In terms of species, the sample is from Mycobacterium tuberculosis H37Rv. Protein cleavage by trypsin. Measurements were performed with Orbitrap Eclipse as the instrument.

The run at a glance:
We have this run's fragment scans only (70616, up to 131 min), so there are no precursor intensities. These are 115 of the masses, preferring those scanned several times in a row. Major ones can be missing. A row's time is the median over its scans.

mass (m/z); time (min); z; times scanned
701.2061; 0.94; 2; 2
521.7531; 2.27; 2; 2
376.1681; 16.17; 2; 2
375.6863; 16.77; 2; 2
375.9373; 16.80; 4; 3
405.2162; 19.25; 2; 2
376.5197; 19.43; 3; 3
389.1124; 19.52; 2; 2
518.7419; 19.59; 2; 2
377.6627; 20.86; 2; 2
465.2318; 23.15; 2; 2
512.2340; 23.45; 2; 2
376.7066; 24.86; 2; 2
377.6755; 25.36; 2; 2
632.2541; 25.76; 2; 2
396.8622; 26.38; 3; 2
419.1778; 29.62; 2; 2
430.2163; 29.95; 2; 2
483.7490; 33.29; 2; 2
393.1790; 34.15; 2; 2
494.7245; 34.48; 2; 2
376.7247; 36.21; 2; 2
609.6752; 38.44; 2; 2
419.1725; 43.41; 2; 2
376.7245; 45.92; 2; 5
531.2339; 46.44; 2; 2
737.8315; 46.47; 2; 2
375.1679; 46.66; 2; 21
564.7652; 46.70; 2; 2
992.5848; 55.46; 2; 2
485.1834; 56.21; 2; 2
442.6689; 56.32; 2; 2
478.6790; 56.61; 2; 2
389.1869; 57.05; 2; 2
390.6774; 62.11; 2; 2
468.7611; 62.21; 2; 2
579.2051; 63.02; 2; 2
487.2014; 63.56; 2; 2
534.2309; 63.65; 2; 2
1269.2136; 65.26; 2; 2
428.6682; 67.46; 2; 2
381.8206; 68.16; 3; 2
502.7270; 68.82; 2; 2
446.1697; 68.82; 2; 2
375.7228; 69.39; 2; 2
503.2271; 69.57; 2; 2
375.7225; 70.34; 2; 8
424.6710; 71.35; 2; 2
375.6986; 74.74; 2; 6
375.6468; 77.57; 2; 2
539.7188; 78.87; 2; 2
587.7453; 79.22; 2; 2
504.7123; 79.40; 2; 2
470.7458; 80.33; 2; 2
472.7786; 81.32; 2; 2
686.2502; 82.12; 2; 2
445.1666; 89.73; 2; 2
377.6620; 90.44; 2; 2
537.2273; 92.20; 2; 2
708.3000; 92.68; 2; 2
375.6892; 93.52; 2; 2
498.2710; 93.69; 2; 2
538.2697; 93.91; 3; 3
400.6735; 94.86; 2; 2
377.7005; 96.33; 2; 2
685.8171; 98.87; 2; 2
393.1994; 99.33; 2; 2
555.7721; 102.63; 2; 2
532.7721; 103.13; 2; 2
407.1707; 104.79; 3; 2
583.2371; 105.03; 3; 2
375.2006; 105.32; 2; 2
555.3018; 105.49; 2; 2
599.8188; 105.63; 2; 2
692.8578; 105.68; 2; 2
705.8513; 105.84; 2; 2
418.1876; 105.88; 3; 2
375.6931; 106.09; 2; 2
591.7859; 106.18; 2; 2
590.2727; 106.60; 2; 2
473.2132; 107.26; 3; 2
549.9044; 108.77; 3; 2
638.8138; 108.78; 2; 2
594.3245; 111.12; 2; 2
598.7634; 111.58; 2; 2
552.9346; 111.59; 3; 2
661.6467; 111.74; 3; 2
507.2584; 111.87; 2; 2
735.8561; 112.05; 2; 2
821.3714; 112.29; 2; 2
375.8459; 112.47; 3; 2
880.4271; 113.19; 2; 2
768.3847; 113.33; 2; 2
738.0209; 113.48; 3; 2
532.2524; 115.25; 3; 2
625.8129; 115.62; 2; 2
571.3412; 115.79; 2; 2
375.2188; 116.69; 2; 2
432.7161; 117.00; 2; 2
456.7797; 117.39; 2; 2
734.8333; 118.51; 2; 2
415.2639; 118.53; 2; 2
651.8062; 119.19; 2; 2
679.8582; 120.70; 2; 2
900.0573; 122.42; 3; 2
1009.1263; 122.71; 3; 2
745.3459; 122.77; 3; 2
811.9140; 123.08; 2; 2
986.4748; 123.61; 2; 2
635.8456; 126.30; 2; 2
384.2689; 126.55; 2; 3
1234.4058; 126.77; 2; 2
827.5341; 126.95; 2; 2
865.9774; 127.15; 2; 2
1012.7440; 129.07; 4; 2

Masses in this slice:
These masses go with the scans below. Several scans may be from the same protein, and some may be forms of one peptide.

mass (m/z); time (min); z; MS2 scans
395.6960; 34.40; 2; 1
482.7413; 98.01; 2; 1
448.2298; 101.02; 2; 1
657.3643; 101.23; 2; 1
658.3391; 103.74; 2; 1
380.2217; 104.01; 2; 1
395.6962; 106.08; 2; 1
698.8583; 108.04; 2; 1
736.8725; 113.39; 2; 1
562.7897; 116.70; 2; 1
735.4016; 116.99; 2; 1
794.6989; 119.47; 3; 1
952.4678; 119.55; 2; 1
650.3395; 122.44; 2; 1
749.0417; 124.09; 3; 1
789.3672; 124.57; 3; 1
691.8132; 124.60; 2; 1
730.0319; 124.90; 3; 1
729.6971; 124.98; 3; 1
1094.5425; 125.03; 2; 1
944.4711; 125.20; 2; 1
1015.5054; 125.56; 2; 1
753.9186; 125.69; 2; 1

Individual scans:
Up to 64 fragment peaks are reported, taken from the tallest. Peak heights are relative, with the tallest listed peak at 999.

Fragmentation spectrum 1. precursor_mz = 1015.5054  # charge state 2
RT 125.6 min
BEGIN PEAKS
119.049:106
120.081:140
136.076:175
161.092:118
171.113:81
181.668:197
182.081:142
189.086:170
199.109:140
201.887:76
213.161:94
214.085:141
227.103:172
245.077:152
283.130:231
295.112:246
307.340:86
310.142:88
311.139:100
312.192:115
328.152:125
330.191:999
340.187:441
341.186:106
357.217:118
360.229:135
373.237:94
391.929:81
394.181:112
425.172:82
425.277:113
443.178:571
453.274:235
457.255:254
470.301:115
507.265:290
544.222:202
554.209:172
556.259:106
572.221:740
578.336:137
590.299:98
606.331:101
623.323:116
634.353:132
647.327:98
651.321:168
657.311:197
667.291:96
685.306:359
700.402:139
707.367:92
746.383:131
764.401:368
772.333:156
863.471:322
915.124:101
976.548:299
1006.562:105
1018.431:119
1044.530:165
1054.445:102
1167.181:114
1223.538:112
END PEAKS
Ranking:
* VIFM[Oxidation]VTGVLPTEDEISTY (confidence 0.99)
Source protein: Phosphate-specific transport system accessory protein PhoU homolog 1 (phoU1, P9WI97)
Labelled peaks: 182.08 [y1]; 283.13 [y2]; 1054.45 [y9]; 213.16 [b2]; 360.23 [b3]; 507.27 [b4]; 606.33 [b5]; 707.37 [b6]; 764.40 [b7]; 863.47 [b8]; 976.55 [b9]; 700.40 [b7-CH4SO]; 746.38 [b7-H2O]; 578.34 [a5]; 310.14 [int(PTE-H2O)]; 312.19 [int(LPT)]; 328.15 [int(PTE)]; 394.18 [int(FM[Oxidation]V)]; 443.18 [int(PTED)]; 572.22 [int(PTEDE)]; 685.31 [int(PTEDEI)]; 120.08 [imm F]; 136.08 [imm Y]

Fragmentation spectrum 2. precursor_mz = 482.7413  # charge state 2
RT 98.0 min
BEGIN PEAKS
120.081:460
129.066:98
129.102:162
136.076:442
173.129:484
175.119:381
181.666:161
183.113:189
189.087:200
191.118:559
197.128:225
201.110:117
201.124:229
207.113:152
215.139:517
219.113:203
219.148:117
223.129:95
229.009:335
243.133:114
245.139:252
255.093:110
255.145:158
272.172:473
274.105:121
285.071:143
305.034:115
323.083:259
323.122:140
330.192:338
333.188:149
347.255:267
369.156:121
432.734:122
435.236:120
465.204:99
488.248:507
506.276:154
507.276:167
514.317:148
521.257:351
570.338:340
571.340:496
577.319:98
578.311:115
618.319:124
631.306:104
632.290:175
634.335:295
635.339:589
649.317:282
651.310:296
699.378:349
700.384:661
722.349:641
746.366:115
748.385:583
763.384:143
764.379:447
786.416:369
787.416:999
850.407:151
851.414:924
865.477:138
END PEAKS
Ranking:
* EIAYSEPR (confidence 0.99)
Source protein: Mce-family protein Mce1D (mce1D, O07416)
Labelled peaks: 175.12 [y1]; 272.17 [y2]; 488.25 [y4]; 651.31 [y5]; 722.35 [y6]; 243.13 [b2]; 255.15 [y2-NH3]; 215.14 [a2]; 136.08 [imm Y]
Likely also present: ISEGAAM[Oxidation]IR (2+, m/z 482.25): 201.12 [b2]; 435.24 [y3]; 506.28 [y4]; 634.34 [y6]; 850.41 [y8]

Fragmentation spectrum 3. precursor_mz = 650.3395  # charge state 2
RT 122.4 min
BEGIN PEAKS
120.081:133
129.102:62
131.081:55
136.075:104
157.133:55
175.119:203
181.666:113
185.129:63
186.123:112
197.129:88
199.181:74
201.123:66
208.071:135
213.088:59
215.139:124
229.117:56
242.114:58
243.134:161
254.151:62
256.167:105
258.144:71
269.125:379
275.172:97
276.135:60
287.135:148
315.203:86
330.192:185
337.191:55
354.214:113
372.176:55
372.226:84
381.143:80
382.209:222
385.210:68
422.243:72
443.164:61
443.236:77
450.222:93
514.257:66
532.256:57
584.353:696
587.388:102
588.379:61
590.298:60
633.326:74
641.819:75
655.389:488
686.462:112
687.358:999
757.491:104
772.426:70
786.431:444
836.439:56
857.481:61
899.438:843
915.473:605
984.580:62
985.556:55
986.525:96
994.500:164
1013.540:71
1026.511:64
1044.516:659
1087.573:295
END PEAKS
Ranking:
* AAIEEMAPQLAR (confidence 0.99)
Source protein: Probable poly(A) polymerase PcnA (Polynucleotide adenylyltransferase) (NTP polymerase) (RNA adenylating enzyme) (Poly(A) polymerase) (pcnA, L7N672)
Labelled peaks: 175.12 [y1]; 584.35 [y5]; 655.39 [y6]; 786.43 [y7]; 915.47 [y8]; 1044.52 [y9]; 256.17 [b3]; 385.21 [b4]; 514.26 [b5]; 1026.51 [y9-H2O]; 372.18 [int(IEE)]

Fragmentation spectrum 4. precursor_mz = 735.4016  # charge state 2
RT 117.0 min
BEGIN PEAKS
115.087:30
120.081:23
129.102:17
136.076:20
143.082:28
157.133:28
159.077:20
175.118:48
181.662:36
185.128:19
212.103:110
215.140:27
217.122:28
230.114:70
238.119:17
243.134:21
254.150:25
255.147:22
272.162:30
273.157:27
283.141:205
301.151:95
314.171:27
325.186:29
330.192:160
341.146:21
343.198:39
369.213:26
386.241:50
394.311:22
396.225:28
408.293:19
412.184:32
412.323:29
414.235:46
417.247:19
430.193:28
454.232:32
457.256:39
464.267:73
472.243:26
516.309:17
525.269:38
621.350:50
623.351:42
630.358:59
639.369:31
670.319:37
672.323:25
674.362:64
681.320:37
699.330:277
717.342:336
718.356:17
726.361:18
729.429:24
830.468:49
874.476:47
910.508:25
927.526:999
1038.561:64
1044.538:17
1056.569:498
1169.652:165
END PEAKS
Ranking:
* AASAIEPTVNVIER (confidence 0.99)
Source protein: Probable glycerophosphodiester phosphodiesterase 2 (glpQ2, O07244)
Labelled peaks: 175.12 [y1]; 417.25 [y3]; 516.31 [y4]; 630.36 [y5]; 729.43 [y6]; 830.47 [y7]; 927.53 [y8]; 464.27 [y8^2+]; 1056.57 [y9]; 1169.65 [y10]; 143.08 [b2]; 230.11 [b3]; 301.15 [b4]; 414.24 [b5]; 910.51 [y8-NH3]; 1038.56 [y9-H2O]; 212.10 [b3-H2O]; 283.14 [b4-H2O]; 396.23 [b5-H2O]; 525.27 [b6-H2O]; 115.09 [a2]; 273.16 [a4]; 386.24 [a5]; 157.13 [int(AI-CO)]; 159.08 [int(AS)]; 185.13 [int(AI)]; 215.14 [int(IE-CO)]; 243.13 [int(IE)]; 254.15 [int(SAI-H2O)]; 272.16 [int(SAI)]; 314.17 [int(AIE)]; 343.20 [int(ASAI)]

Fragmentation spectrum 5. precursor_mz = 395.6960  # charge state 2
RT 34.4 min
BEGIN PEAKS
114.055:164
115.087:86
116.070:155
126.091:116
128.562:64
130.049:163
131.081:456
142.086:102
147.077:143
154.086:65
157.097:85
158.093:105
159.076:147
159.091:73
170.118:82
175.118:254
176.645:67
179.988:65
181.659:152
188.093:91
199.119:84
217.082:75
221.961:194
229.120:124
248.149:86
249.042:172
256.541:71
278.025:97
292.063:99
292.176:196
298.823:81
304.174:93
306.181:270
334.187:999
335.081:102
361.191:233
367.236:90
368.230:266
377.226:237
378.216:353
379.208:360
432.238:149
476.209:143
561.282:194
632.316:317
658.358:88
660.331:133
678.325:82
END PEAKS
Ranking:
* SAAEAWR (confidence 0.98)
Source protein: Putative S-adenosyl-L-methionine-dependent methyltransferase Rv3399 (Rv3399, P9WFH1) (or a close relative)
Labelled peaks: 175.12 [y1]; 361.19 [y2]; 432.24 [y3]; 561.28 [y4]; 632.32 [y5]; 159.08 [b2]; 158.09 [y1-NH3]; 131.08 [a2]; 159.09 [imm W]

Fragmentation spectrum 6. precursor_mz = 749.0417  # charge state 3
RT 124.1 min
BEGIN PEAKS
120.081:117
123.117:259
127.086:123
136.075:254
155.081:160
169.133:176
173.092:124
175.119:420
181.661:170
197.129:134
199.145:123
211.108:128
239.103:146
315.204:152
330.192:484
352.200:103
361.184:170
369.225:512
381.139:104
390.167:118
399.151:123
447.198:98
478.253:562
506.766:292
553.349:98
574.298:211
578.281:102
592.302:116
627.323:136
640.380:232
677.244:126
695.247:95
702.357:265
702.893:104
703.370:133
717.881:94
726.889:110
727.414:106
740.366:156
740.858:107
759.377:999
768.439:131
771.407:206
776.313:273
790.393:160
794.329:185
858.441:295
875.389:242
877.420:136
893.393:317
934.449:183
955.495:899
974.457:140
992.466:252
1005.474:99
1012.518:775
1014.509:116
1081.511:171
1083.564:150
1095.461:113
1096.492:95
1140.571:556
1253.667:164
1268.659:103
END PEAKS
Ranking:
* EGETYDVVVLGAGPVGQNVADR (confidence 0.99)
Source protein: Probable oxidoreductase (lpdB, I6Y4U4)
Labelled peaks: 175.12 [y1]; 361.18 [y3]; 574.30 [y5]; 702.36 [y6]; 759.38 [y7]; 858.44 [y8]; 955.50 [y9]; 478.25 [y9^2+]; 1012.52 [y10]; 506.77 [y10^2+]; 1083.56 [y11]; 1140.57 [y12]; 1253.67 [y13]; 627.32 [y13^2+]; 695.25 [b6]; 794.33 [b7]; 893.39 [b8]; 992.47 [b9]; 717.88 [y15-NH3^2+]; 399.15 [b4-H2O]; 677.24 [b6-H2O]; 776.31 [b7-H2O]; 875.39 [b8-H2O]; 974.46 [b9-H2O]; 127.09 [int(GP-CO)]; 155.08 [int(GP)]; 169.13 [int(PV-CO)]; 197.13 [int(PV)]; 199.15 [int(VV)]; 136.08 [imm Y]

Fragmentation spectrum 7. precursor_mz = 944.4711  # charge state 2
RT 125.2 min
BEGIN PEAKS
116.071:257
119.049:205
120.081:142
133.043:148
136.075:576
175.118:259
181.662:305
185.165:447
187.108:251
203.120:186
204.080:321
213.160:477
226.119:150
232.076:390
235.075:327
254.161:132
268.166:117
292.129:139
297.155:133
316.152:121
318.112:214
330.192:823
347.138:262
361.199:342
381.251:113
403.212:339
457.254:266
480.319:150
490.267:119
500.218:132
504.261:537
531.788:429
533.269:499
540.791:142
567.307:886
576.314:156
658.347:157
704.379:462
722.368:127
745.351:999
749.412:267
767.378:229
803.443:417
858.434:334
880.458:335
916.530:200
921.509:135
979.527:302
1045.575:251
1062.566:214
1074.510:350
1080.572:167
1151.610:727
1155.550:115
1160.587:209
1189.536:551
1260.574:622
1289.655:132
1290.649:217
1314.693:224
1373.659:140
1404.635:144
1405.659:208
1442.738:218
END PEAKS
Ranking:
* MVGPDPGLLVTAYAGVC[Carbamidomethyl]AP (confidence 0.99)
Source protein: 3-dehydroquinate synthase (aroB, P9WPX9)
Labelled peaks: 116.07 [y1]; 187.11 [y2]; 347.14 [y3]; 500.22 [b5]; 767.38 [b8]; 880.46 [b9]; 979.53 [b10]; 1080.57 [b11]; 1151.61 [b12]; 1314.69 [b13]; 1442.74 [b15]; 1062.57 [b11-H2O]; 203.12 [a2]; 268.17 [int(PGL)]; 292.13 [int(YAG)]; 381.25 [int(PGLL)]; 480.32 [int(PGLLV)]; 133.04 [imm C(cam)]; 136.08 [imm Y]
Likely also present: LVVSDLADSELPDGSVDR (2+, m/z 943.97): 175.12 [y1]; 213.16 [b2]; 533.27 [y5]; 745.35 [y7]; 858.43 [y8]; 1074.51 [y10]; 1189.54 [y11]; 1260.57 [y12]; 1373.66 [y13]

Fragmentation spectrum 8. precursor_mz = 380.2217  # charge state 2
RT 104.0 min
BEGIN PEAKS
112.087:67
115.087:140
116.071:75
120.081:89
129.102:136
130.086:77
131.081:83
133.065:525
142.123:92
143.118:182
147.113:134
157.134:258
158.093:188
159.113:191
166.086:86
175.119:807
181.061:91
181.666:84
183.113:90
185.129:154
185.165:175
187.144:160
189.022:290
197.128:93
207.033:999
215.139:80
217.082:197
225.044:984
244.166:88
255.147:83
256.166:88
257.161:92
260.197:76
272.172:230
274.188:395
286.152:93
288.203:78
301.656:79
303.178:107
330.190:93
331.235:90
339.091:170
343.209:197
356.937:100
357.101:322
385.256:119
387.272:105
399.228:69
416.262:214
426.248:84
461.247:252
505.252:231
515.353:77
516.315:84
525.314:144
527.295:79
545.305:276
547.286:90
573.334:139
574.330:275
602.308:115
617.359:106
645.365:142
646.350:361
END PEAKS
Ranking:
* LTELAGR (confidence 0.99)
Source protein: Phosphate-specific transport system accessory protein PhoU homolog 1 (phoU1, P9WI97)
Labelled peaks: 175.12 [y1]; 303.18 [y3]; 416.26 [y4]; 545.31 [y5]; 646.35 [y6]; 215.14 [b2]; 158.09 [y1-NH3]; 286.15 [y3-NH3]; 527.30 [y5-H2O]; 197.13 [b2-H2O]; 187.14 [a2]; 112.09 [imm R-NH3]

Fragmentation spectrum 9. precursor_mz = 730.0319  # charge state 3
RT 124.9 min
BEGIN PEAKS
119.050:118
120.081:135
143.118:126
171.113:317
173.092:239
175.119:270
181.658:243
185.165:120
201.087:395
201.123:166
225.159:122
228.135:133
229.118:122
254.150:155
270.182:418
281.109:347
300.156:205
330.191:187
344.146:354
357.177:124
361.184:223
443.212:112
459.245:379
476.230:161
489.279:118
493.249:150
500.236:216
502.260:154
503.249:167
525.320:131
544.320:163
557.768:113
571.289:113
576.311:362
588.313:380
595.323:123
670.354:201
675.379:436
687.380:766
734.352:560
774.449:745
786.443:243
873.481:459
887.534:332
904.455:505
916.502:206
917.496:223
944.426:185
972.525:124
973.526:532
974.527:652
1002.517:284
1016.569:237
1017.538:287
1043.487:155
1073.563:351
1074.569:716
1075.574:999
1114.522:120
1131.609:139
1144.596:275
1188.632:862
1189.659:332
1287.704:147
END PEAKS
Ranking:
* AEVAEVTDEVAAESVVQVADR picked at isotope +1 (confidence 0.99)
Source protein: Phosphatidylglycerol--prolipoprotein diacylglyceryl transferase (lgt, P9WK93)
Labelled peaks: 175.12 [y1]; 361.18 [y3]; 588.31 [y5]; 687.38 [y6]; 786.44 [y7]; 873.48 [y8]; 1002.52 [y9]; 1073.56 [y10]; 1144.60 [y11]; 201.09 [b2]; 300.16 [b3]; 500.24 [b5]; 944.43 [b9]; 1043.49 [b10]; 1114.52 [b11]; 571.29 [y5-NH3]; 670.35 [y6-NH3]; 493.25 [y9-NH3^2+]; 173.09 [a2]; 344.15 [int(DEV)]; 1074.57 [y10 13C]

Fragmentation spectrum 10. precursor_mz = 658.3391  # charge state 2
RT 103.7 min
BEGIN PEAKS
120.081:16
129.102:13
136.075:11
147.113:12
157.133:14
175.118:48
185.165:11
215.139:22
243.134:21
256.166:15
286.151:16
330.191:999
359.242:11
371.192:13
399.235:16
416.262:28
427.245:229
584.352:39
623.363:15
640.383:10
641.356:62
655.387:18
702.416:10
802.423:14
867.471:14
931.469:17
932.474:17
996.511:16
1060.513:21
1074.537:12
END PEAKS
Compared with scan 3, this peptide measures about 16.00 Da heavier. Shared peaks include scan 3's b3, y1, y5 and y6. Moved by the same mass: scan 3's y7 to 802.42, y8 to 931.47, y9 to 1060.51.
Ranking:
* AAIEEM[Oxidation]APQLAR (confidence 0.90)
Source protein: Probable poly(A) polymerase PcnA (Polynucleotide adenylyltransferase) (NTP polymerase) (RNA adenylating enzyme) (Poly(A) polymerase) (pcnA, L7N672)
Labelled peaks: 175.12 [y1]; 359.24 [y3]; 584.35 [y5]; 655.39 [y6]; 802.42 [y7]; 931.47 [y8]; 1060.51 [y9]; 256.17 [b3]; 867.47 [y8-CH4SO]; 996.51 [y9-CH4SO]; 932.47 [y8 13C]

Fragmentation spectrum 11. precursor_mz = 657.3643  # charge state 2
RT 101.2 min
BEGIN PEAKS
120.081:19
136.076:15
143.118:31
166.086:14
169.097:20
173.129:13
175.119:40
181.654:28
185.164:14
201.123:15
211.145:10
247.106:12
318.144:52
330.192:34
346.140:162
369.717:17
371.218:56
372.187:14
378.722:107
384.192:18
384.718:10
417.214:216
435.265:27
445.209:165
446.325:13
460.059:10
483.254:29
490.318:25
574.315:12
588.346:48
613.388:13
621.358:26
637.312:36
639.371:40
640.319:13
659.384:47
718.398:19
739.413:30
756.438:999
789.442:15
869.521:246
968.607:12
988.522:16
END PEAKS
Ranking:
* [Gln->pyro-Glu]-QYAVLPASQVVR (confidence 0.99)
Source protein: Conserved protein (Rv2683, I6X540)
Labelled peaks: 175.12 [y1]; 588.35 [y5]; 659.38 [y6]; 330.19 [y6^2+]; 756.44 [y7]; 378.72 [y7^2+]; 869.52 [y8]; 435.27 [y8^2+]; 346.14 [b3]; 445.21 [b4]; 739.41 [y7-NH3]; 369.72 [y7-H2O^2+]; 247.11 [a2]; 318.14 [a3]; 417.21 [a4]; 169.10 [int(PA)]; 211.15 [int(LP)]; 483.25 [int(PASQV)]; 136.08 [imm Y]

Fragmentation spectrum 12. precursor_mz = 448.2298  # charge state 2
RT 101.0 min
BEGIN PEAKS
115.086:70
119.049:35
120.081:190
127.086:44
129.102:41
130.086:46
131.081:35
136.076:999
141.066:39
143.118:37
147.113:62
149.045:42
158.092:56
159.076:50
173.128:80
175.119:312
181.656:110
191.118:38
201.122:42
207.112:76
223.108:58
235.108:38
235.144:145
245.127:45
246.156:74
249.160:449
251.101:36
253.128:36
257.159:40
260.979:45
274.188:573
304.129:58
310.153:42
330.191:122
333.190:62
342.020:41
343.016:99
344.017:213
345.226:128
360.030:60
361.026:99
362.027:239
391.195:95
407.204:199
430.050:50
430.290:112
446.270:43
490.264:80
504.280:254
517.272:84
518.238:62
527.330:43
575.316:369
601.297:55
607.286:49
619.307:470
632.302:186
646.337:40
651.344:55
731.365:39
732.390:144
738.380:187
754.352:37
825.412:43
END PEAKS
Ranking:
* YIETDVR (confidence 0.99)
Source protein: Probable glycerophosphodiester phosphodiesterase 2 (glpQ2, O07244)
Labelled peaks: 175.12 [y1]; 274.19 [y2]; 490.26 [y4]; 619.31 [y5]; 310.15 [y5^2+]; 732.39 [y6]; 158.09 [y1-NH3]; 257.16 [y2-NH3]; 601.30 [y5-H2O]; 249.16 [a2]; 136.08 [imm Y]

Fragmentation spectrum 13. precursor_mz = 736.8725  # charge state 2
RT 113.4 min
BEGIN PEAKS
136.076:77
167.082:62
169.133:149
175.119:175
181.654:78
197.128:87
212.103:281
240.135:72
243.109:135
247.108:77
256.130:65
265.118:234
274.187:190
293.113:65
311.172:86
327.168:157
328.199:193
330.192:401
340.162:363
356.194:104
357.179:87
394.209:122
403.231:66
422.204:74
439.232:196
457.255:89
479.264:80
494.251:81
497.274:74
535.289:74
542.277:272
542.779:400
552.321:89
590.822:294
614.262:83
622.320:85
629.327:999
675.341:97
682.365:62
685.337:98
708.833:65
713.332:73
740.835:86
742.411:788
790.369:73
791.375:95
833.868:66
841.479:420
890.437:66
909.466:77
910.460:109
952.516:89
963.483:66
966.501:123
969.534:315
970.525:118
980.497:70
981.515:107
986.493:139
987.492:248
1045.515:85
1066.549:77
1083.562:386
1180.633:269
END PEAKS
Ranking:
* EYPNQVLPEEVR (confidence 0.99)
Source protein: Phosphate-specific transport system accessory protein PhoU homolog 1 (phoU1, P9WI97)
Labelled peaks: 175.12 [y1]; 274.19 [y2]; 403.23 [y3]; 629.33 [y5]; 742.41 [y6]; 841.48 [y7]; 969.53 [y8]; 1180.63 [y10]; 590.82 [y10^2+]; 293.11 [b2]; 952.52 [y8-NH3]; 1066.55 [y9-NH3]; 614.26 [b5-H2O]; 713.33 [b6-H2O]; 265.12 [a2]; 212.10 [int(PN)]; 243.11 [int(NQ)]; 340.16 [int(PNQ)]; 439.23 [int(PNQV)]; 136.08 [imm Y]
Likely also present: LPEVGVAGEGAAAPPVDVSEANR (3+, m/z 735.71): 675.34 [y6]; 790.37 [y7]; 909.47 [b10]; 986.49 [y9]

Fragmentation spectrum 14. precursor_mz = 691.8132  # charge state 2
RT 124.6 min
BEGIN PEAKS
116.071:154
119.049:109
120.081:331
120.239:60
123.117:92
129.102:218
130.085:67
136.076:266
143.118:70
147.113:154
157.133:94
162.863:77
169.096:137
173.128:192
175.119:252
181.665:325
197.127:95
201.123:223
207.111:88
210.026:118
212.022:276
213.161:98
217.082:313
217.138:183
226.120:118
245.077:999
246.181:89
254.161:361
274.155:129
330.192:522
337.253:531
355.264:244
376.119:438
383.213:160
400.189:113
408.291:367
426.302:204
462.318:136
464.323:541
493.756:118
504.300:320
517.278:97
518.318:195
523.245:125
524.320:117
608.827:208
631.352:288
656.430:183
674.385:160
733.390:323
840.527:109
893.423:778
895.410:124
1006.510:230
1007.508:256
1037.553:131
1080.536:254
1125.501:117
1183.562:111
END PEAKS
Ranking:
* DEMIC[Carbamidomethyl]GMAEVVK picked at isotope +1 (confidence 0.99)
Source protein: 3-dehydroquinate synthase (aroB, P9WPX9)
Labelled peaks: 147.11 [y1]; 246.18 [y2]; 733.39 [y7]; 893.42 [y8]; 1006.51 [y9]; 245.08 [b2]; 376.12 [b3]; 129.10 [y1-H2O]; 130.09 [y1-NH3]; 217.08 [a2]; 1007.51 [y9 13C]

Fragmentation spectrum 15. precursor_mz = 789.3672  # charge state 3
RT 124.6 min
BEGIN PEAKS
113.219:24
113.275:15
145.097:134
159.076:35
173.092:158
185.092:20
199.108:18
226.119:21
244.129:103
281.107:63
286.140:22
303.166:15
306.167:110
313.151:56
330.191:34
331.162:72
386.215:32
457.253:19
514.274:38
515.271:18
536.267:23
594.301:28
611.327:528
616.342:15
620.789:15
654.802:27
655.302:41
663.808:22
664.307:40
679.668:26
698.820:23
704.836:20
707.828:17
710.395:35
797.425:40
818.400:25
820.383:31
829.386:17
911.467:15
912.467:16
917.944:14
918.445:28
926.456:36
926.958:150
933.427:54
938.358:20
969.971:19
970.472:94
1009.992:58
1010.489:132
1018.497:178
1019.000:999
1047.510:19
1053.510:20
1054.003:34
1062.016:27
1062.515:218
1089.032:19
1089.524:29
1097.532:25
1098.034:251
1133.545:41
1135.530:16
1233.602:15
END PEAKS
Ranking:
* AEQMAEDYPVVSIDSDALDAAR (confidence 0.90)
Source protein: Conserved protein (Rv2683, I6X540)
Labelled peaks: 616.34 [y6]; 818.40 [y8]; 933.43 [y9]; 1133.55 [y11]; 918.45 [y17^2+]; 938.36 [b8]; 173.09 [a2]
Likely also present: TAASPSPSRPQSSSNNSVPGAPNR (3+, m/z 789.39): 244.13 [b3]; 331.16 [b4]; 386.22 [y3]; 457.25 [y4]; 514.27 [y5]; 611.33 [y6]; 710.40 [y7]; 797.43 [y8]; 911.47 [y9]

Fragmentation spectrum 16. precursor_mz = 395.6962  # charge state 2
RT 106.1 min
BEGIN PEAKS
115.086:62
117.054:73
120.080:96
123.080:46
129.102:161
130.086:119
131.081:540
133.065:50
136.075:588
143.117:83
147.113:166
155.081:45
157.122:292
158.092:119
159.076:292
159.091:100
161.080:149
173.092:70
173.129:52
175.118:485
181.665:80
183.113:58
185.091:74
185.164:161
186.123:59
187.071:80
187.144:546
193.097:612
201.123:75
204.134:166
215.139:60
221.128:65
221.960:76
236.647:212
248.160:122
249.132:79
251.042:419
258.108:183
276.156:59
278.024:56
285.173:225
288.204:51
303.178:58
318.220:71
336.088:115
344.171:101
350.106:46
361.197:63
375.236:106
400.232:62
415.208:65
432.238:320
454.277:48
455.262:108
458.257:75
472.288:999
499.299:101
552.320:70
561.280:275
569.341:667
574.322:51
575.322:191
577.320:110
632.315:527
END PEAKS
The same precursor as scan 5, but 72 min later. Shared peaks include that scan's b2, y1, y2, y3, y4 and y5.
Ranking:
* SAAEAWR (confidence 0.99)
Source protein: Putative S-adenosyl-L-methionine-dependent methyltransferase Rv3399 (Rv3399, P9WFH1) (or a close relative)
Labelled peaks: 175.12 [y1]; 361.20 [y2]; 432.24 [y3]; 561.28 [y4]; 632.32 [y5]; 159.08 [b2]; 158.09 [y1-NH3]; 344.17 [y2-NH3]; 415.21 [y3-NH3]; 131.08 [a2]; 159.09 [imm W]

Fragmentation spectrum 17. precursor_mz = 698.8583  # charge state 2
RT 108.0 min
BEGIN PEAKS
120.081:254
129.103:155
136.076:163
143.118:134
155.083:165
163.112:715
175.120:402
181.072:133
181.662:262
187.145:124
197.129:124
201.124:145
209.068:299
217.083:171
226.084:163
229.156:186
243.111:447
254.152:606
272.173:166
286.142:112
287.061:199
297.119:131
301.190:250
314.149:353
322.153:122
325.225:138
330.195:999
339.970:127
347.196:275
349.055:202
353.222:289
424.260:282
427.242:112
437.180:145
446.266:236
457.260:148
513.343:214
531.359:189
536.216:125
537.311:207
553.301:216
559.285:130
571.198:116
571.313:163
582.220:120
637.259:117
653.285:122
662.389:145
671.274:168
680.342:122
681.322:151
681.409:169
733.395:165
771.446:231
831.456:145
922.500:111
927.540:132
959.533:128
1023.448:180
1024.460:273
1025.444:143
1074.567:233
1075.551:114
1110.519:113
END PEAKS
Ranking: not identified

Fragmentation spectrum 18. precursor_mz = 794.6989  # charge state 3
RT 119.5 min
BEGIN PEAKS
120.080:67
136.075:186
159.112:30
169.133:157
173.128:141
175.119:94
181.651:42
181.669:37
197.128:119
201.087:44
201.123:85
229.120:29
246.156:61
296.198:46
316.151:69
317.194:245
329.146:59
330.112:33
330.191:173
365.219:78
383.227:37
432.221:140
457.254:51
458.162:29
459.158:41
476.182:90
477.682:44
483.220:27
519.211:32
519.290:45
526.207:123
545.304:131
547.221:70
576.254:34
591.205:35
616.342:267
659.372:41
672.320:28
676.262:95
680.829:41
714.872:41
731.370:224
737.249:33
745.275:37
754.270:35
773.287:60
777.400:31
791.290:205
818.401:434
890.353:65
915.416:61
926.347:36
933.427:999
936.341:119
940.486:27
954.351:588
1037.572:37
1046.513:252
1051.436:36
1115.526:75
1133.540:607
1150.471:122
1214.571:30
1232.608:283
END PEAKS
Against scan 15, this peptide measures about 16.00 Da heavier. Recurring here: scan 15's y6, y8, y9 and y11. Shifted by that mass: that scan's b8 to 954.35.
Ranking:
* AEQM[Oxidation]AEDYPVVSIDSDALDAAR (confidence 0.99)
Source protein: Conserved protein (Rv2683, I6X540)
Labelled peaks: 175.12 [y1]; 246.16 [y2]; 317.19 [y3]; 432.22 [y4]; 545.30 [y5]; 616.34 [y6]; 731.37 [y7]; 818.40 [y8]; 933.43 [y9]; 1046.51 [y10]; 1133.54 [y11]; 1232.61 [y12]; 714.87 [y14^2+]; 201.09 [b2]; 329.15 [b3]; 476.18 [b4]; 547.22 [b5]; 676.26 [b6]; 791.29 [b7]; 954.35 [b8]; 1150.47 [b10]; 915.42 [y9-H2O]; 1115.53 [y11-H2O]; 459.16 [b4-NH3]; 483.22 [b5-CH4SO]; 890.35 [b8-CH4SO]; 936.34 [b8-H2O]; 169.13 [int(PV-CO)]; 173.13 [int(SI-CO)]; 197.13 [int(PV)]; 201.12 [int(SI)]; 229.12 [int(ID)]; 296.20 [int(PVV)]; 316.15 [int(SID)]; 383.23 [int(PVVS)]; 136.08 [imm Y]

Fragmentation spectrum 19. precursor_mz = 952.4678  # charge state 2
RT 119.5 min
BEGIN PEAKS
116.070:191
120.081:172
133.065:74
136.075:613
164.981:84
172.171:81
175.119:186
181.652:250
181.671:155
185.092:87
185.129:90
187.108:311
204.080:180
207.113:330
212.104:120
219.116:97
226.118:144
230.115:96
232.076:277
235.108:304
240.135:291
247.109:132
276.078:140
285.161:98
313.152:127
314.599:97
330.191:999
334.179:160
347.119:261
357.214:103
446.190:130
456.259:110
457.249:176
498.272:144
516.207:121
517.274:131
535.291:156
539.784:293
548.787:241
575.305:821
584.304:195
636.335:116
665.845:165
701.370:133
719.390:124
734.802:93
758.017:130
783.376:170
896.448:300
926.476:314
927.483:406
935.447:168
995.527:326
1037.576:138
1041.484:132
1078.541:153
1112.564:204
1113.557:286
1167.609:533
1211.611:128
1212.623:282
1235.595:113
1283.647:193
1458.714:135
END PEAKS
Compared with scan 7, this peptide measures about 15.99 Da heavier. The peaks in common include scan 7's y1 and y2. Shifted by that mass: scan 7's b5 to 516.21, b8 to 783.38, b9 to 896.45, b10 to 995.53, b12 to 1167.61.
Ranking:
* M[Oxidation]VGPDPGLLVTAYAGVC[Carbamidomethyl]AP (confidence 0.99)
Source protein: 3-dehydroquinate synthase (aroB, P9WPX9)
Labelled peaks: 116.07 [y1]; 187.11 [y2]; 247.11 [b2]; 516.21 [b5]; 783.38 [b8]; 896.45 [b9]; 995.53 [b10]; 1167.61 [b12]; 1458.71 [b15]; 240.14 [b3-CH4SO]; 1078.54 [b11-H2O]; 219.12 [a2]; 136.08 [imm Y]

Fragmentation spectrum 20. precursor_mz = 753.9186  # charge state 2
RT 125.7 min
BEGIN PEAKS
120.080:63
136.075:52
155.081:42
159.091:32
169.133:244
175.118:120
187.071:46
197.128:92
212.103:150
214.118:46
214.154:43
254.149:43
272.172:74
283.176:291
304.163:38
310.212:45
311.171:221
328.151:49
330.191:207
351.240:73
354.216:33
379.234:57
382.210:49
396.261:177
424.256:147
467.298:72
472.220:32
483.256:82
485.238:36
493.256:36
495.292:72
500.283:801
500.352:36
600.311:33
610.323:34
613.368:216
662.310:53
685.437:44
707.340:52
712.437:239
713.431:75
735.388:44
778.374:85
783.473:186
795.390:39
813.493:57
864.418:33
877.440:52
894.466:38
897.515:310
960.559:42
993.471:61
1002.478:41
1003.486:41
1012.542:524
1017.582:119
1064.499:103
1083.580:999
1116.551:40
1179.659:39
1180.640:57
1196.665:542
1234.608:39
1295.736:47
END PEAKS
Ranking:
* GGPVLADNAVIPVER (confidence 0.99)
Source protein: Mce-family protein Mce1D (mce1D, O07416)
Labelled peaks: 175.12 [y1]; 304.16 [y2]; 500.28 [y4]; 613.37 [y5]; 712.44 [y6]; 783.47 [y7]; 897.52 [y8]; 1012.54 [y9]; 1083.58 [y10]; 1196.67 [y11]; 1295.74 [y12]; 212.10 [b3]; 311.17 [b4]; 424.26 [b5]; 495.29 [b6]; 610.32 [b7]; 894.47 [b10]; 483.26 [y4-NH3]; 707.34 [b8-NH3]; 778.37 [b9-NH3]; 877.44 [b10-NH3]; 283.18 [a4]; 396.26 [a5]; 467.30 [a6]; 155.08 [int(GP)]; 169.13 [int(PV-CO)]; 187.07 [int(AD)]; 197.13 [int(PV)]; 254.15 [int(GPV)]; 310.21 [int(PVL)]

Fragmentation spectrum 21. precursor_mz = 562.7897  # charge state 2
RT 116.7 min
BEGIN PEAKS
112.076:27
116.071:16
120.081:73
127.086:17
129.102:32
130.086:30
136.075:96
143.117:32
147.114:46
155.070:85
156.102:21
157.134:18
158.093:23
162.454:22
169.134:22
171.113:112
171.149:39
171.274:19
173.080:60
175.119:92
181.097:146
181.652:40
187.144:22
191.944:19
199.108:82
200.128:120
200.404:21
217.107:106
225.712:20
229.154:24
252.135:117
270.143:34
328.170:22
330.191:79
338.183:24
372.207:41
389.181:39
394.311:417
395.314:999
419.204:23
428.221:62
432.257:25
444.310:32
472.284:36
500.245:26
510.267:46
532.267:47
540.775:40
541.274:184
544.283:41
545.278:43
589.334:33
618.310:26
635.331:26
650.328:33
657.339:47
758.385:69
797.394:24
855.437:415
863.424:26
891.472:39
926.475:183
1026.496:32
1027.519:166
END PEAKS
Ranking:
* PTAPTFATYR (confidence 0.99)
Source protein: Conserved protein (Rv2683, I6X540)
Labelled peaks: 175.12 [y1]; 338.18 [y2]; 510.27 [y4]; 657.34 [y5]; 758.39 [y6]; 855.44 [y7]; 428.22 [y7^2+]; 926.48 [y8]; 1027.52 [y9]; 199.11 [b2]; 270.14 [b3]; 158.09 [y1-NH3]; 181.10 [b2-H2O]; 252.14 [b3-H2O]; 171.11 [a2]; 120.08 [imm F]; 136.08 [imm Y]

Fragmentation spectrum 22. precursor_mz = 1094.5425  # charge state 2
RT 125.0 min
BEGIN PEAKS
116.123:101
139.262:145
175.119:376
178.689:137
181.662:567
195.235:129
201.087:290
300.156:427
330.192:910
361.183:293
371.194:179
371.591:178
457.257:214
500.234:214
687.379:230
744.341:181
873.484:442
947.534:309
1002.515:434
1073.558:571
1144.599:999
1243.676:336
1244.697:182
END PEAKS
Ranking:
* AEVAEVTDEVAAESVVQVADR picked at isotope +1 (confidence 0.99)
Source protein: Phosphatidylglycerol--prolipoprotein diacylglyceryl transferase (lgt, P9WK93)
Labelled peaks: 175.12 [y1]; 361.18 [y3]; 687.38 [y6]; 873.48 [y8]; 1002.52 [y9]; 1073.56 [y10]; 1144.60 [y11]; 1243.68 [y12]; 201.09 [b2]; 300.16 [b3]; 371.19 [b4]; 500.23 [b5]

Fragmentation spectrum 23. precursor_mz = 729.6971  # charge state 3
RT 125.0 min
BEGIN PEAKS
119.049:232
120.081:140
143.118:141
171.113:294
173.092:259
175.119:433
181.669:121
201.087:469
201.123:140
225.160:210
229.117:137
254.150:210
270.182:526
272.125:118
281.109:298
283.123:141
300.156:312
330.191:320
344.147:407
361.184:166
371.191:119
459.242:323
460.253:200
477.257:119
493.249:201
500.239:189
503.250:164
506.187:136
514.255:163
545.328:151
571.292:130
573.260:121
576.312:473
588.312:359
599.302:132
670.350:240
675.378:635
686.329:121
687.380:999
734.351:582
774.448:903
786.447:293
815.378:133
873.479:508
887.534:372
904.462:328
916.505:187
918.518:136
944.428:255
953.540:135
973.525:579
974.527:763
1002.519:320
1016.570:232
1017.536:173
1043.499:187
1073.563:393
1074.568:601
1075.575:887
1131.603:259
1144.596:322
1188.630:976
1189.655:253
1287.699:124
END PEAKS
Ranking:
* AEVAEVTDEVAAESVVQVADR (confidence 0.99)
Source protein: Phosphatidylglycerol--prolipoprotein diacylglyceryl transferase (lgt, P9WK93)
Labelled peaks: 175.12 [y1]; 361.18 [y3]; 460.25 [y4]; 588.31 [y5]; 687.38 [y6]; 786.45 [y7]; 873.48 [y8]; 1002.52 [y9]; 1073.56 [y10]; 1144.60 [y11]; 201.09 [b2]; 300.16 [b3]; 371.19 [b4]; 500.24 [b5]; 599.30 [b6]; 815.38 [b8]; 944.43 [b9]; 1043.50 [b10]; 571.29 [y5-NH3]; 670.35 [y6-NH3]; 493.25 [y9-NH3^2+]; 173.09 [a2]; 272.13 [int(AAE)]; 344.15 [int(DEV)]

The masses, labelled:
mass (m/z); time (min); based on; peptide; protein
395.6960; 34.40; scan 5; SAAEAWR; Rv3399 (or a close relative)
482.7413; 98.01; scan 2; EIAYSEPR; mce1D
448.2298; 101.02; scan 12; YIETDVR; glpQ2
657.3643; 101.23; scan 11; [Gln->pyro-Glu]-QYAVLPASQVVR; Conserved protein (I6X540)
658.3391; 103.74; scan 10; AAIEEM[Oxidation]APQLAR; pcnA
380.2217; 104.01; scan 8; LTELAGR; phoU1
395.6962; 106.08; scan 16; SAAEAWR; Rv3399 (or a close relative)
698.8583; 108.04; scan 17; unlabelled; -
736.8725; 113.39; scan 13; EYPNQVLPEEVR; phoU1
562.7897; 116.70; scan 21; PTAPTFATYR; Conserved protein (I6X540)
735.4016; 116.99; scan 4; AASAIEPTVNVIER; glpQ2
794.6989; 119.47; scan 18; AEQM[Oxidation]AEDYPVVSIDSDALDAAR; Conserved protein (I6X540)
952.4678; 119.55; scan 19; M[Oxidation]VGPDPGLLVTAYAGVC[Carbamidomethyl]AP; aroB
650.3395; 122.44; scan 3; AAIEEMAPQLAR; pcnA
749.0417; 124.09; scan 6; EGETYDVVVLGAGPVGQNVADR; lpdB
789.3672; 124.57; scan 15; AEQMAEDYPVVSIDSDALDAAR; Conserved protein (I6X540)
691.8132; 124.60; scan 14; DEMIC[Carbamidomethyl]GMAEVVK picked at isotope +1; aroB
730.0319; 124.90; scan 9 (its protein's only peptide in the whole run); AEVAEVTDEVAAESVVQVADR picked at isotope +1; lgt (rests on one peptide)
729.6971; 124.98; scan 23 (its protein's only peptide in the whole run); AEVAEVTDEVAAESVVQVADR; lgt (rests on one peptide)
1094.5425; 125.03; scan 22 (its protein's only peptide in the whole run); AEVAEVTDEVAAESVVQVADR picked at isotope +1; lgt (rests on one peptide)
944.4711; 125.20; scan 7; MVGPDPGLLVTAYAGVC[Carbamidomethyl]AP; aroB
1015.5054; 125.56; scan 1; VIFM[Oxidation]VTGVLPTEDEISTY; phoU1
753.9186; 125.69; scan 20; GGPVLADNAVIPVER; mce1D

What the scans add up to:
- Scans 1, 8 and 13: 3 peptides of Phosphate-specific transport system accessory protein PhoU homolog 1 (phoU1, P9WI97). These scans cover residues 9-15, 107-118 and 204-221 of its 221 residues.
- Scans 2 and 20: 2 peptides of Mce-family protein Mce1D (mce1D, O07416). These scans cover residues 124-138 and 391-398 of its 530 residues.
- Scans 4 and 12: 2 peptides of Probable glycerophosphodiester phosphodiesterase 2 (glpQ2, O07244). These scans cover residues 48-54 and 119-132 of its 264 residues.
- Scans 7, 14 and 19: 2 peptides of 3-dehydroquinate synthase (aroB, P9WPX9). These scans cover residues 178-189 and 344-362 of its 362 residues.
- Scans 11, 15, 18 and 21: 3 peptides of Conserved protein (Rv2683, I6X540). These scans cover residues 7-16, 21-42 and 61-72 of its 165 residues.